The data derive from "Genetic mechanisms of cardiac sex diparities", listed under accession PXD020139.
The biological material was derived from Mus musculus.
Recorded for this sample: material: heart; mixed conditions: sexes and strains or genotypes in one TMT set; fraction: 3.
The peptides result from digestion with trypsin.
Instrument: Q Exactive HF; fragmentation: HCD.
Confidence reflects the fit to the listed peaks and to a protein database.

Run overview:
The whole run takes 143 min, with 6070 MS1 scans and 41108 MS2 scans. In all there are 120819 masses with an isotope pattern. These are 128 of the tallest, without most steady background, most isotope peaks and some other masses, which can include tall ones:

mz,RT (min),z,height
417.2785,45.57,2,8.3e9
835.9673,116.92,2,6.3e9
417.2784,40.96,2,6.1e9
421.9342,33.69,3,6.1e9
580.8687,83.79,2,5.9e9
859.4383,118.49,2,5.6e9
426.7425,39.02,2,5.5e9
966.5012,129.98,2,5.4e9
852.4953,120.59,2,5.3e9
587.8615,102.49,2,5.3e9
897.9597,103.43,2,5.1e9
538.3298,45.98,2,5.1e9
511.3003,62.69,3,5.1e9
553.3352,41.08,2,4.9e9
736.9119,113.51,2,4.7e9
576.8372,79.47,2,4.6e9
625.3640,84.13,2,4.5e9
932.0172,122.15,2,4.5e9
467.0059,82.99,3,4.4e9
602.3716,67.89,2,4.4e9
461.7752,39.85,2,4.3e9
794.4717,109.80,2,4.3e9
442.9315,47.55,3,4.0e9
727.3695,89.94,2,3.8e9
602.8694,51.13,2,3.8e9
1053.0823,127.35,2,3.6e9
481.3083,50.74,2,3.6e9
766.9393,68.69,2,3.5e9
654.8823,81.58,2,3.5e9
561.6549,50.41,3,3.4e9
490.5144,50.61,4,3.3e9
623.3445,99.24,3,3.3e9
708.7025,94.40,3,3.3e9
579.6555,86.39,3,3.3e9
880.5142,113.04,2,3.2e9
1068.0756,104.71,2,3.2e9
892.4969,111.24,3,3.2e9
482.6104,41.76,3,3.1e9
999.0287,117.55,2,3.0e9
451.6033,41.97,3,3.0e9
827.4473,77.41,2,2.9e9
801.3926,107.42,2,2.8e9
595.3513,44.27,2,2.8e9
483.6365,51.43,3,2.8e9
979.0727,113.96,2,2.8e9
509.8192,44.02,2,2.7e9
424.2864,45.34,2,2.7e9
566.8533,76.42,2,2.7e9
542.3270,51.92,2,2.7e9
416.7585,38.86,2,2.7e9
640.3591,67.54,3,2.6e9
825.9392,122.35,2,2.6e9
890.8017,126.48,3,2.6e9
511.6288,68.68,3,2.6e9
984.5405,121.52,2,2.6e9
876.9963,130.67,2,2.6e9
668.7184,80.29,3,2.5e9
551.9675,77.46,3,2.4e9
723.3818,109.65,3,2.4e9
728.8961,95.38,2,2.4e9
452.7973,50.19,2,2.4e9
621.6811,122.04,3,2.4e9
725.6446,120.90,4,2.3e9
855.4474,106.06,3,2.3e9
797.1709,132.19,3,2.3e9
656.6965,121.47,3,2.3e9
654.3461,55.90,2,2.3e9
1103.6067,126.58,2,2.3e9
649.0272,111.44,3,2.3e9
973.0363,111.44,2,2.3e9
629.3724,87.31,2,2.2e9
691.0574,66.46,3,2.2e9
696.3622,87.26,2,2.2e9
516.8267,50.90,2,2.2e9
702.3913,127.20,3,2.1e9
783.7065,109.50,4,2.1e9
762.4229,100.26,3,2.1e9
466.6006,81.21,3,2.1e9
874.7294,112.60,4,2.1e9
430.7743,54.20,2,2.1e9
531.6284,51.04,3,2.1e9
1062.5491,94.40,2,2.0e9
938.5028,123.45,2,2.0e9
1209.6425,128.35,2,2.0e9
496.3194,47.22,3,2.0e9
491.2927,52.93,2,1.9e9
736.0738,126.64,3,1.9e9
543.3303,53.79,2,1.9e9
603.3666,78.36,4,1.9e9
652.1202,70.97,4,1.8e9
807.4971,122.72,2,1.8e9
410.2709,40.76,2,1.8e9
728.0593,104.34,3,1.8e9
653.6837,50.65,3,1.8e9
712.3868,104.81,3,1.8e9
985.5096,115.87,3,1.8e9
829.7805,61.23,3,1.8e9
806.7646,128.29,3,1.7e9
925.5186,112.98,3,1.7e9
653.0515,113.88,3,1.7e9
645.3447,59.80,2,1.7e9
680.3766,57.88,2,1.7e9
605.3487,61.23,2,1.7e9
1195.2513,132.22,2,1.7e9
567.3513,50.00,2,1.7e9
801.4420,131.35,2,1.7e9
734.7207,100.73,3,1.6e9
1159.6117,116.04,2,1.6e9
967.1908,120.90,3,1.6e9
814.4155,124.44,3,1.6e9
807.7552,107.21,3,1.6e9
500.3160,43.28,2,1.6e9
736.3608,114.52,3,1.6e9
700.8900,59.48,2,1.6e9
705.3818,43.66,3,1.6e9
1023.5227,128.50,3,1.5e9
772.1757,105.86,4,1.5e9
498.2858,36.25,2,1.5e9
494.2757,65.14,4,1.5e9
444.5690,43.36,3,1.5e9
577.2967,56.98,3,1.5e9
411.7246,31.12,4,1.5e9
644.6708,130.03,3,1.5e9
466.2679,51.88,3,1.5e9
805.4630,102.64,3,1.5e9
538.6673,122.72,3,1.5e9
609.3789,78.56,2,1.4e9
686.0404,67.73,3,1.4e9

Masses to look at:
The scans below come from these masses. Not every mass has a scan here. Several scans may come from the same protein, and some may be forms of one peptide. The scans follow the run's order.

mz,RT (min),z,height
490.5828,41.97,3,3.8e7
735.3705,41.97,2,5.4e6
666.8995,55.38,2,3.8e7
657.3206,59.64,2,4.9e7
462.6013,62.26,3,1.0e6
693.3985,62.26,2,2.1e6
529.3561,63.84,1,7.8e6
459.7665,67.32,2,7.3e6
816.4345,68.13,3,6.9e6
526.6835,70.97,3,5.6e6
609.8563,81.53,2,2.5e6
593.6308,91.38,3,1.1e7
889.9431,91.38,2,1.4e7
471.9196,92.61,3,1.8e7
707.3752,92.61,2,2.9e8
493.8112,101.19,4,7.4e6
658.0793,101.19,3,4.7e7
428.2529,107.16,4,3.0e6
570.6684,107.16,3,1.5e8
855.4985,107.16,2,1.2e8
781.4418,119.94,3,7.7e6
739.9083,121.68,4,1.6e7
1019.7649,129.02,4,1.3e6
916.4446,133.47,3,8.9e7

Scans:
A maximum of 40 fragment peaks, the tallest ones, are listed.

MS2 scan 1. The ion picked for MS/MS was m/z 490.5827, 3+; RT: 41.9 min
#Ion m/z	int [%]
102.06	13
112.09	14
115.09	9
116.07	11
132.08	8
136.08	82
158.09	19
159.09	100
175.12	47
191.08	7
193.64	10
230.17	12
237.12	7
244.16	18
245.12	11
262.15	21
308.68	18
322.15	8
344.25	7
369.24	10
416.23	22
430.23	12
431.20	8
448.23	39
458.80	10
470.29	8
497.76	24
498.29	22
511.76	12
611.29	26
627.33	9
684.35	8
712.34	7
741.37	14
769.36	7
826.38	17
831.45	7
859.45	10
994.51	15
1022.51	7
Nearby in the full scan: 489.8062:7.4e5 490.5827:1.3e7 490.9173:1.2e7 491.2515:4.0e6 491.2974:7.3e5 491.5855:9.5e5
Ranked matches:
1) (+229.16)-REEGGTYWSR [confident]
Peak labels:
175.12 y1 +R
262.15 y2 +S
448.23 y3 +W
611.29 y4 +Y
712.34 y5 +T
769.36 y6 +G
826.38 y7 +G
193.64 b1 2+ +(+229.16)-R
859.45 b6
430.23 b6 2+
1022.51 b7 +Y
511.76 b7 2+
158.09 y1-NH3
245.12 y2-NH3
431.20 y3-NH3
498.29 b2-NH3
627.33 b3-NH3
684.35 b4-NH3
741.37 b5-NH3
831.45 a6
994.51 a7
102.06 E immonium
112.09 R-NH3 immonium
136.08 Y immonium
159.09 W immonium
230.17 whole tag

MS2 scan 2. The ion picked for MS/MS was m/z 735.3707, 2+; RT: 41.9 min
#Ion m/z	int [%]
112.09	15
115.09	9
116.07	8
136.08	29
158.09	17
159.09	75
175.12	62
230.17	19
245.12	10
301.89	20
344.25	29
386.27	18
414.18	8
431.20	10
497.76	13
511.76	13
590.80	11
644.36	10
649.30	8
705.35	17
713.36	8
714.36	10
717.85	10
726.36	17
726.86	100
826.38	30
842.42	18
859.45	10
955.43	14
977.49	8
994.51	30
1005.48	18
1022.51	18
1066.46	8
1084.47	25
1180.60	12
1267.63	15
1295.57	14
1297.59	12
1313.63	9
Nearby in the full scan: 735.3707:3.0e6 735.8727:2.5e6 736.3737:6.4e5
The same neutral mass as scan 1, in a different charge state and at about the same time. The peaks in common include that scan's b6, b7, b7 2+, y1 and y7.
Ranked matches:
1) (+229.16)-REEGGTYWSR [confident]
Peak labels:
175.12 y1 +R
826.38 y7
955.43 y8 +E
1084.47 y9 +E
386.27 b1 +(+229.16)-R
644.36 b3 +EE
859.45 b6 +GGT
1022.51 b7 +Y
511.76 b7 2+
158.09 y1-NH3
245.12 y2-NH3
431.20 y3-NH3
1066.46 y9-H2O
842.42 b6-NH3
1005.48 b7-NH3
994.51 a7
726.36 parent-H2O 2+
726.86 parent-NH3 2+
112.09 R-NH3 immonium
136.08 Y immonium
159.09 W immonium
230.17 whole tag

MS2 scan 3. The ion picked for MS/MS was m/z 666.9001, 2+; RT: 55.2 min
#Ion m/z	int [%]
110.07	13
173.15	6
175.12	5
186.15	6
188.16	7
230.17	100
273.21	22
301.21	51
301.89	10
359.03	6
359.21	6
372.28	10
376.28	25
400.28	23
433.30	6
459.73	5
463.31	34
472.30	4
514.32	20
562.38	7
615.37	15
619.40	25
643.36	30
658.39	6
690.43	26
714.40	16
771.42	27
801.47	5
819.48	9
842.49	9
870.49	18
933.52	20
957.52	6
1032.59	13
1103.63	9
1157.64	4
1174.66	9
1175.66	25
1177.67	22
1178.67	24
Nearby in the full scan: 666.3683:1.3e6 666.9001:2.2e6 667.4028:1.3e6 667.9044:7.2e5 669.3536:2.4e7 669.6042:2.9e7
Ranked matches:
1) (+229.16)-AVNEAGVSK(+229.16) [confident]
Peak labels:
376.28 y1 +K(+229.16)
463.31 y2 +S
562.38 y3 +V
619.40 y4 +G
690.43 y5 +A
819.48 y6 +E
933.52 y7 +N
1032.59 y8 +V
301.21 b1 +(+229.16)-A
400.28 b2 +V
514.32 b3 +N
643.36 b4 +E
714.40 b5 +A
771.42 b6 +G
870.49 b7 +V
957.52 b8 +S
801.47 y6-H2O
273.21 a1
372.28 a2
615.37 a4
842.49 a7
658.39 parent-NH3 2+
230.17 whole tag

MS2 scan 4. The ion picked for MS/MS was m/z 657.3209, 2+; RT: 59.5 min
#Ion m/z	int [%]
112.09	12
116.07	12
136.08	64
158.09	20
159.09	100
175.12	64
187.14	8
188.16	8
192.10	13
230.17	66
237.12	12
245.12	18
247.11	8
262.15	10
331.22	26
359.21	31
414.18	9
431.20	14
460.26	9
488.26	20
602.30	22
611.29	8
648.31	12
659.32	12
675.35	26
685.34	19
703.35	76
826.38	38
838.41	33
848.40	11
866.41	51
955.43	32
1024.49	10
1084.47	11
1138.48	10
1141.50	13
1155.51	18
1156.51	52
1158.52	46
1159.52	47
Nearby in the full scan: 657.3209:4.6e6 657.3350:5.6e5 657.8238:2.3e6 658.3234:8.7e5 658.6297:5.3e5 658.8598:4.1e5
Compared with scan 1, this peptide measures about 156.10 Da lighter. Recurring here: scan 1's y1, y2, y4 and y7. Moved by the same mass: that scan's b6 to 703.35 (b5 here), b7 to 866.41 (b6 here).
Ranked matches:
1) (+229.16)-EEGGTYWSR [confident]
Peak labels:
175.12 y1 +R
262.15 y2 +S
611.29 y4 +YW
826.38 y7 +GGT
955.43 y8 +E
359.21 b1 +(+229.16)-E
488.26 b2 +E
602.30 b4 +GG
703.35 b5 +T
866.41 b6 +Y
158.09 y1-NH3
245.12 y2-NH3
431.20 y3-NH3
685.34 b5-H2O
848.40 b6-H2O
331.22 a1
460.26 a2
675.35 a5
838.41 a6
648.31 parent-H2O 2+
112.09 R-NH3 immonium
136.08 Y immonium
159.09 W immonium
230.17 whole tag

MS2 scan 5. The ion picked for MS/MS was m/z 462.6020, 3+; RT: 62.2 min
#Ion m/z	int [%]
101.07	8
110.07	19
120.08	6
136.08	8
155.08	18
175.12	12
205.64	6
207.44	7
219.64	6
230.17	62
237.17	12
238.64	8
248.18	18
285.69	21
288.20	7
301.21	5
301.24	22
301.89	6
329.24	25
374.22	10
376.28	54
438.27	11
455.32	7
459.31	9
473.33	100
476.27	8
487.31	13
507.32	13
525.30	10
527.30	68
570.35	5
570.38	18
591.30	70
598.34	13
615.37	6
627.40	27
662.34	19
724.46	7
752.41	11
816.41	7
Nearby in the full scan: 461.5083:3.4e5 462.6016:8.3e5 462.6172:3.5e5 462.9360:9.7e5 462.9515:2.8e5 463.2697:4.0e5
Ranked matches:
1) (+229.16)-VM(+15.99)DAPGPPK(+229.16) [confident]
Peak labels:
376.28 y1 +K(+229.16)
473.33 y2 +P
237.17 y2 2+
570.38 y3 +P
285.69 y3 2+
627.40 y4 +G
724.46 y5 +P
329.24 b1 +(+229.16)-V
476.27 b2 +M(+15.99)
591.30 b3 +D
662.34 b4 +A
816.41 b6 +PG
455.32 y2-H2O
527.30 b3-CH4SO
598.34 b4-CH4SO
752.41 b6-CH4SO
301.24 a1
155.08 int. PG
230.17 whole tag

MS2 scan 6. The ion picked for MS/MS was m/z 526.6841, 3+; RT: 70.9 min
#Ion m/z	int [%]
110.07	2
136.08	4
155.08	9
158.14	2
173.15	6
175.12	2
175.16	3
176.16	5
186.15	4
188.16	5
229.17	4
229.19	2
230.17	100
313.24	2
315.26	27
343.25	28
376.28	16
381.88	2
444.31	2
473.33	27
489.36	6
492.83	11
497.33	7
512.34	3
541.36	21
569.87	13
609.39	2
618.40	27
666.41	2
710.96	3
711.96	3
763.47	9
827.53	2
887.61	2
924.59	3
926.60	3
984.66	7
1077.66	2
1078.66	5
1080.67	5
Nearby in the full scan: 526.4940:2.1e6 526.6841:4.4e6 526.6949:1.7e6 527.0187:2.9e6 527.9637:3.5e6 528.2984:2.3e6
Ranked matches:
1) (+229.16)-LPGPPGK(+229.16)PK(+229.16) [confident]
Peak labels:
376.28 y1 +K(+229.16)
473.33 y2 +P
887.61 y4 +GK(+229.16)
444.31 y4 2+
984.66 y5 +P
492.83 y5 2+
541.36 y6 2+ +P
569.87 y7 2+ +G
618.40 y8 2+ +P
343.25 b1 +(+229.16)-L
497.33 b3 +PG
315.26 a1
155.08 int. PG
512.34 int. PGK(+229.16)
609.39 int. PPGK(+229.16)
763.47 int. PGPPGK(+229.16)
230.17 whole tag

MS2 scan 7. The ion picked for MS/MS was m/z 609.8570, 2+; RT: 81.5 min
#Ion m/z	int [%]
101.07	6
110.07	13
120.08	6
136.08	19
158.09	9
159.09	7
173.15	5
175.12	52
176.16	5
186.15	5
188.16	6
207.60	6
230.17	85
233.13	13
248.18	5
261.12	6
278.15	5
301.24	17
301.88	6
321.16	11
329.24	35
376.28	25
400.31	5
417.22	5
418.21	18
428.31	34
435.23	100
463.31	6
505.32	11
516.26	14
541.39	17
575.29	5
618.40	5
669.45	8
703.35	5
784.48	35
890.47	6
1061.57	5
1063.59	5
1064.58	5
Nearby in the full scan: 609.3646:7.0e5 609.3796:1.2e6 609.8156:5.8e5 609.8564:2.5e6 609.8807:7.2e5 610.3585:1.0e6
Ranked matches:
1) (+229.16)-VVIQDPYR [confident]
Peak labels:
175.12 y1 +R
435.23 y3 +PY
890.47 y7
329.24 b1 +(+229.16)-V
428.31 b2 +V
541.39 b3 +I
669.45 b4 +Q
784.48 b5 +D
158.09 y1-NH3
321.16 y2-NH3
417.22 y3-H2O
418.21 y3-NH3
301.24 a1
400.31 a2
233.13 int. PY-CO
261.12 int. PY
101.07 Q immonium
136.08 Y immonium
230.17 whole tag

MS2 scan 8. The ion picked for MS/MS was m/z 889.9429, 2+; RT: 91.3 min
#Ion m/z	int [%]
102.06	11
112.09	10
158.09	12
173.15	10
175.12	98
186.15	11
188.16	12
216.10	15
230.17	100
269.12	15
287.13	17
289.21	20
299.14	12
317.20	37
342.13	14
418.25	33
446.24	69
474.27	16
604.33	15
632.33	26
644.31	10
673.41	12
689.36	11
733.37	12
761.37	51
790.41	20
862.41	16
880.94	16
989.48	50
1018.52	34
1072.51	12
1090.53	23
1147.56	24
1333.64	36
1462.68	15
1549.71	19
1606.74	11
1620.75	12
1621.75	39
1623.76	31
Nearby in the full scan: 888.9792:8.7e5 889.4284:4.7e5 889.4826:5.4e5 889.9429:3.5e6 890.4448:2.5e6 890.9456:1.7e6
Ranked matches:
1) (+229.16)-SEWEEVTNTAVER [confident]
Peak labels:
175.12 y1 +R
474.27 y4 +AVE
689.36 y6 +NT
790.41 y7 +T
1018.52 y9 +EV
1147.56 y10 +E
1333.64 y11 +W
1462.68 y12 +E
317.20 b1 +(+229.16)-S
446.24 b2 +E
632.33 b3 +W
761.37 b4 +E
989.48 b6 +EV
1090.53 b7 +T
158.09 y1-NH3
287.13 y2-NH3
1072.51 b7-H2O
289.21 a1
418.25 a2
604.33 a3
733.37 a4
880.94 parent-H2O 2+
216.10 int. TN
102.06 E immonium
112.09 R-NH3 immonium
230.17 whole tag

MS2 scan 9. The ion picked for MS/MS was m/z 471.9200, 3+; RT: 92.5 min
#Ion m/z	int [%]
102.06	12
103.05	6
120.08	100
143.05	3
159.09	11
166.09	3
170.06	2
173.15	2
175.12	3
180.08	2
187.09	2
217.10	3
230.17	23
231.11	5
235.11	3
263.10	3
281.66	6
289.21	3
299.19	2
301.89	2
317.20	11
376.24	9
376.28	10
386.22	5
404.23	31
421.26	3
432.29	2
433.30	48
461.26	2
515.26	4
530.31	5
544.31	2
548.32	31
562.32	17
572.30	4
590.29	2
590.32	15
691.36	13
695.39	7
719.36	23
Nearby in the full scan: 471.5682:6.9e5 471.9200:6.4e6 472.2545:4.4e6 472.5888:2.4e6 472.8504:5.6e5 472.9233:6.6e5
Ranked matches:
1) (+229.16)-SSWEFDGK(+229.16) [confident]
Peak labels:
376.28 y1 +K(+229.16)
433.30 y2 +G
548.32 y3 +D
695.39 y4 +F
317.20 b1 +(+229.16)-S
404.23 b2 +S
590.32 b3 +W
719.36 b4 +E
530.31 y3-H2O
386.22 b2-H2O
572.30 b3-H2O
289.21 a1
376.24 a2
562.32 a3
691.36 a4
235.11 int. FD-CO
263.10 int. FD
102.06 E immonium
120.08 F immonium
159.09 W immonium
230.17 whole tag

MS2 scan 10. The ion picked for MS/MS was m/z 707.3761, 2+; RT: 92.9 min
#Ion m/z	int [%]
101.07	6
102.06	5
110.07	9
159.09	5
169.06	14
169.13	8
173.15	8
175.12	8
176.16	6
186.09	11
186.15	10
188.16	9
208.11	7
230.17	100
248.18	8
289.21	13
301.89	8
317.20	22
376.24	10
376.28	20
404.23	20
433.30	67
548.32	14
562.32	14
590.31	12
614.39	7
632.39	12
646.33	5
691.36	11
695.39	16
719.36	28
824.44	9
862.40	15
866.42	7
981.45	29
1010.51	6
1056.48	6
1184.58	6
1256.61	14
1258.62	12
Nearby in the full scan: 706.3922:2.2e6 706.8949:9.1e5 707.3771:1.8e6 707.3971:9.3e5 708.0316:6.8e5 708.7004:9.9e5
The same neutral mass as scan 9, in a different charge state and at about the same time. The peaks in common include that scan's b1, b2, b3, b4, y1, y2, y3 and y4.
Ranked matches:
1) (+229.16)-SSWEFDGK(+229.16) [confident]
Peak labels:
376.28 y1 +K(+229.16)
433.30 y2 +G
548.32 y3 +D
695.39 y4 +F
824.44 y5 +E
1010.51 y6 +W
317.20 b1 +(+229.16)-S
404.23 b2 +S
590.31 b3 +W
719.36 b4 +E
866.42 b5 +F
981.45 b6 +D
289.21 a1
376.24 a2
562.32 a3
691.36 a4
102.06 E immonium
159.09 W immonium
230.17 whole tag

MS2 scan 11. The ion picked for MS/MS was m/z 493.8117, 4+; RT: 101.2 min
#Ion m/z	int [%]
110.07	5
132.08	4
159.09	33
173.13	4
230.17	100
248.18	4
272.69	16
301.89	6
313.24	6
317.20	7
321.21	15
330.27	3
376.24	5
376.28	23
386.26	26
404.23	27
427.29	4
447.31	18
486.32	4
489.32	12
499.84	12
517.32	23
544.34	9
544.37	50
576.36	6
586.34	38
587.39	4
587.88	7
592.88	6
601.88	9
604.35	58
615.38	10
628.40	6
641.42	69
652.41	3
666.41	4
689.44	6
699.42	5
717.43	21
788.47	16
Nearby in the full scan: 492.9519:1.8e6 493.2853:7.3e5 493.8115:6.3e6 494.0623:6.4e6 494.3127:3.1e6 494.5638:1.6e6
Ranked matches:
1) (+229.16)-SSISLAWK(+229.16)PPAK(+229.16) [confident]
Peak labels:
376.28 y1 +K(+229.16)
447.31 y2 +A
544.37 y3 +P
272.69 y3 2+
641.42 y4 +P
321.21 y4 2+
499.84 y5 2+ +K(+229.16)
592.88 y6 2+ +W
628.40 y7 2+ +A
317.20 b1 +(+229.16)-S
404.23 b2 +S
517.32 b3 +I
604.35 b4 +S
717.43 b5 +L
788.47 b6 +A
666.41 b8 2+ +WK(+229.16)
586.34 b4-H2O
699.42 b5-H2O
376.24 a2
489.32 a3
576.36 a4
689.44 a5
544.34 int. WK(+229.16)
615.38 int. AWK(+229.16)
159.09 W immonium
230.17 whole tag

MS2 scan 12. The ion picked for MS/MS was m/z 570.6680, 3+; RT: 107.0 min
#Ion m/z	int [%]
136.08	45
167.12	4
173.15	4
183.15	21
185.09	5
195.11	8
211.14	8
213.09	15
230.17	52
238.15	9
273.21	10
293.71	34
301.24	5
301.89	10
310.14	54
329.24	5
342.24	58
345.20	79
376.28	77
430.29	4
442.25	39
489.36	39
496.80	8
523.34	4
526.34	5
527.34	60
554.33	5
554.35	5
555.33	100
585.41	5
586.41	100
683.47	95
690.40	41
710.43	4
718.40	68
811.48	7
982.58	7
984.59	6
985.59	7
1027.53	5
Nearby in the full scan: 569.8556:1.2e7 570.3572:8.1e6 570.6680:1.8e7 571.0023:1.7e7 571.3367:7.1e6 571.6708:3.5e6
Ranked matches:
1) (+229.16)-DPIYPPDPPIK(+229.16) [confident]
Peak labels:
376.28 y1 +K(+229.16)
489.36 y2 +I
586.41 y3 +P
293.71 y3 2+
683.47 y4 +P
342.24 y4 2+
496.80 y7 2+ +PPD
345.20 b1 +(+229.16)-D
442.25 b2 +P
555.33 b3 +I
718.40 b4 +Y
1027.53 b7 +PPD
527.34 a3
690.40 a4
167.12 int. PP-CO
183.15 int. PI-CO
185.09 int. PD-CO
195.11 int. PP
211.14 int. PI
213.09 int. PD
310.14 int. PPD
136.08 Y immonium
230.17 whole tag

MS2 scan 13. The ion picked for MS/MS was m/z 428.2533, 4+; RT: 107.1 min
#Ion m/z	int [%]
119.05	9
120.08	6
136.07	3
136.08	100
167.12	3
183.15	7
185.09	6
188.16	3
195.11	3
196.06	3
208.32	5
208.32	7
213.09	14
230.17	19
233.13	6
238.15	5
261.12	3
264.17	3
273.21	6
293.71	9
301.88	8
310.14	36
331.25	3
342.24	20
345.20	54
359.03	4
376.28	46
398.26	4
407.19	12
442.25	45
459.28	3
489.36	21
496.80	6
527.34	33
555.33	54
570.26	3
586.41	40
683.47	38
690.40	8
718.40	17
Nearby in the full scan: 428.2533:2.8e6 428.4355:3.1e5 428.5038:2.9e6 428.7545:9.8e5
Same neutral mass as scan 12, at another charge and at about the same time. Recurring here: that scan's b4, y1, y2, y3, y3 2+, y4, y4 2+ and y7 2+.
Ranked matches:
1) (+229.16)-DPIYPPDPPIK(+229.16) [confident]
Peak labels:
376.28 y1 +K(+229.16)
489.36 y2 +I
586.41 y3 +P
293.71 y3 2+
683.47 y4 +P
342.24 y4 2+
496.80 y7 2+ +PPD
345.20 b1 +(+229.16)-D
442.25 b2 +P
555.33 b3 +I
718.40 b4 +Y
527.34 a3
690.40 a4
167.12 int. PP-CO
185.09 int. PD-CO
195.11 int. PP
213.09 int. PD
233.13 int. YP-CO
261.12 int. YP
310.14 int. PPD
407.19 int. PPDP
136.08 Y immonium
230.17 whole tag

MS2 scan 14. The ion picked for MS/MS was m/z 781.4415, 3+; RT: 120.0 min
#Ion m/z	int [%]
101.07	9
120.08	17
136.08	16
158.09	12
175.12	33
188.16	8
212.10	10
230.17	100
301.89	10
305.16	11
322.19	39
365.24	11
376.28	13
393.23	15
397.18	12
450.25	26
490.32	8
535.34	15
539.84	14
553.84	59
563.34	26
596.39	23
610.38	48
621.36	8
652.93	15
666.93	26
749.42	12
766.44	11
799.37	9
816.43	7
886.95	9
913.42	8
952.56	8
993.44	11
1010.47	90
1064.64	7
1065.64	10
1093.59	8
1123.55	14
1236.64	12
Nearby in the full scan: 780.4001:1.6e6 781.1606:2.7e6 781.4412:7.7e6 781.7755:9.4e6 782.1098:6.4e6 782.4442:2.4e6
Ranked matches:
1) (+229.16)-YGIWK(+229.16)LIPNGQYEFR [confident]
Peak labels:
175.12 y1 +R
322.19 y2 +F
799.37 y6
913.42 y7 +N
1010.47 y8 +P
1123.55 y9 +I
1236.64 y10 +L
393.23 b1 +(+229.16)-Y
450.25 b2 +G
563.34 b3 +I
749.42 b4 +W
553.84 b5 2+ +K(+229.16)
610.38 b6 2+ +L
666.93 b7 2+ +I
158.09 y1-NH3
305.16 y2-NH3
993.44 y8-NH3
365.24 a1
535.34 a3
212.10 int. PN
397.18 int. PNGQ
101.07 Q immonium
120.08 F immonium
136.08 Y immonium
230.17 whole tag

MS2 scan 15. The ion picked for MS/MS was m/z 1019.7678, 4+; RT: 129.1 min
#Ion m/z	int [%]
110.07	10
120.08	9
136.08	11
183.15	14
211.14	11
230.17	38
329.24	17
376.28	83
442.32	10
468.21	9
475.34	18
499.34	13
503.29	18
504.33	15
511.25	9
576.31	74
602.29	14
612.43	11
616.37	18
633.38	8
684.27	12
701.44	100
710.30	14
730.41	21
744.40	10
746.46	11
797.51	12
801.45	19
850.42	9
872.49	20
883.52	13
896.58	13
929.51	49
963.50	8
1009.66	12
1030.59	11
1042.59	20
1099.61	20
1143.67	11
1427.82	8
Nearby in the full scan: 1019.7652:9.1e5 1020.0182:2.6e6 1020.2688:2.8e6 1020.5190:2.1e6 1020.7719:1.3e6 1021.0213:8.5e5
Ranked matches:
1) (+229.16)-AMAINAAGIGPPSEPSDPAVAGDPIYPPGPPSC(+47.98)PEVK(+229.16) [doubtful]
Peak labels:
376.28 y1 +K(+229.16)
475.34 y2 +V
701.44 y4 +PE
503.29 b3 +(+229.16)-AMA
616.37 b4 +I
730.41 b5 +N
801.45 b6 +A
872.49 b7 +A
929.51 b8 +G
1042.59 b9 +I
1099.61 b10 +G
183.15 int. PI-CO
211.14 int. PI
468.21 int. PSDPA
511.25 int. PAVAGD
136.08 Y immonium
230.17 whole tag

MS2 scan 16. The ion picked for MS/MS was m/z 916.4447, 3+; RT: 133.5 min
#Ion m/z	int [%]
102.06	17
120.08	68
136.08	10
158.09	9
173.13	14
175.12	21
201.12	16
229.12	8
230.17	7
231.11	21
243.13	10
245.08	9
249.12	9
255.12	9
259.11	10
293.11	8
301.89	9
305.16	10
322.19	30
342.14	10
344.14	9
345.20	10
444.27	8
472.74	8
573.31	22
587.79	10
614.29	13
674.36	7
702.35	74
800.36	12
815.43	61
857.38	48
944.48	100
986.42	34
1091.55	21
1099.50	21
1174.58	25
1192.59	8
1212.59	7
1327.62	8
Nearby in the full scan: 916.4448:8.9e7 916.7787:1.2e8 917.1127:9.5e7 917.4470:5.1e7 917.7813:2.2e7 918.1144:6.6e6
Ranked matches:
1) (+229.16)-DVEELEFTVEDLIEGGEYEFR [confident]
Peak labels:
175.12 y1 +R
322.19 y2 +F
614.29 y4 +YE
800.36 y6 +GE
857.38 y7 +G
986.42 y8 +E
1099.50 y9 +I
1212.59 y10 +L
1327.62 y11 +D
345.20 b1 +(+229.16)-D
444.27 b2 +V
573.31 b3 +E
702.35 b4 +E
815.43 b5 +L
944.48 b6 +E
1091.55 b7 +F
1192.59 b8 +T
158.09 y1-NH3
305.16 y2-NH3
1174.58 b8-H2O
674.36 a4
173.13 int. TV-CO
201.12 int. TV
229.12 int. VE
231.11 int. FT-H2O
243.13 int. EL
245.08 int. ED
249.12 int. FT
293.11 int. EY
344.14 int. VED
102.06 E immonium
120.08 F immonium
136.08 Y immonium
230.17 whole tag

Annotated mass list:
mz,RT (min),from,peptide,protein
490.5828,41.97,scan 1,(+229.16)-REEGGTYWSR,Ttn
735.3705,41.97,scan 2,(+229.16)-REEGGTYWSR,Ttn
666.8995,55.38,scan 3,(+229.16)-AVNEAGVSK(+229.16),Ttn
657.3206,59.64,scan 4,(+229.16)-EEGGTYWSR,Ttn
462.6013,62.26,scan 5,(+229.16)-VM(+15.99)DAPGPPK(+229.16),Ttn
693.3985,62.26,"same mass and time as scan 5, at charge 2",(+229.16)-VM(+15.99)DAPGPPK(+229.16),Ttn
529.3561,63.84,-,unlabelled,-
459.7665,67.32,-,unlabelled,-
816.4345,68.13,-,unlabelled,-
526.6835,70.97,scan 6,(+229.16)-LPGPPGK(+229.16)PK(+229.16),Ttn
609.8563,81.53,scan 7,(+229.16)-VVIQDPYR,Ttn
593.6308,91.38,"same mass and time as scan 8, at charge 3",(+229.16)-SEWEEVTNTAVER,Ttn
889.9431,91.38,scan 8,(+229.16)-SEWEEVTNTAVER,Ttn
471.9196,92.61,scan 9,(+229.16)-SSWEFDGK(+229.16),Ttn
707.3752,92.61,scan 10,(+229.16)-SSWEFDGK(+229.16),Ttn
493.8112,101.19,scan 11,(+229.16)-SSISLAWK(+229.16)PPAK(+229.16),Ttn
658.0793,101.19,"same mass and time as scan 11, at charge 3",(+229.16)-SSISLAWK(+229.16)PPAK(+229.16),Ttn
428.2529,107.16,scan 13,(+229.16)-DPIYPPDPPIK(+229.16),Ttn
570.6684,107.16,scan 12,(+229.16)-DPIYPPDPPIK(+229.16),Ttn
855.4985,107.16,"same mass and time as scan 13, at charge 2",(+229.16)-DPIYPPDPPIK(+229.16),Ttn
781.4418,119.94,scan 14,(+229.16)-YGIWK(+229.16)LIPNGQYEFR,Ttn
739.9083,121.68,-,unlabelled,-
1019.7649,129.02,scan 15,(+229.16)-AMAINAAGIGPPSEPSDPAVAGDPIYPPGPPSC(+47.98)PEVK(+229.16) (only a guess),"Ttn, if the peptide is right"
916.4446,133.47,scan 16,(+229.16)-DVEELEFTVEDLIEGGEYEFR,Ttn

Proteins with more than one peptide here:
- Scans 1, 2, 3, 4, 5, 6, 7, 8, 9, 10, 11, 12, 13, 14 and 16: 12 peptides of Titin (Ttn, A2ASS6). These scans cover residues 17333-17345, 17347-17361, 17379-17395, 17427-17436, 17508-17519, 17631-17638, 17697-17705, 17796-17806, 17859-17879 and 17882-17890 of its 35213 residues. Scan 15 may belong here too.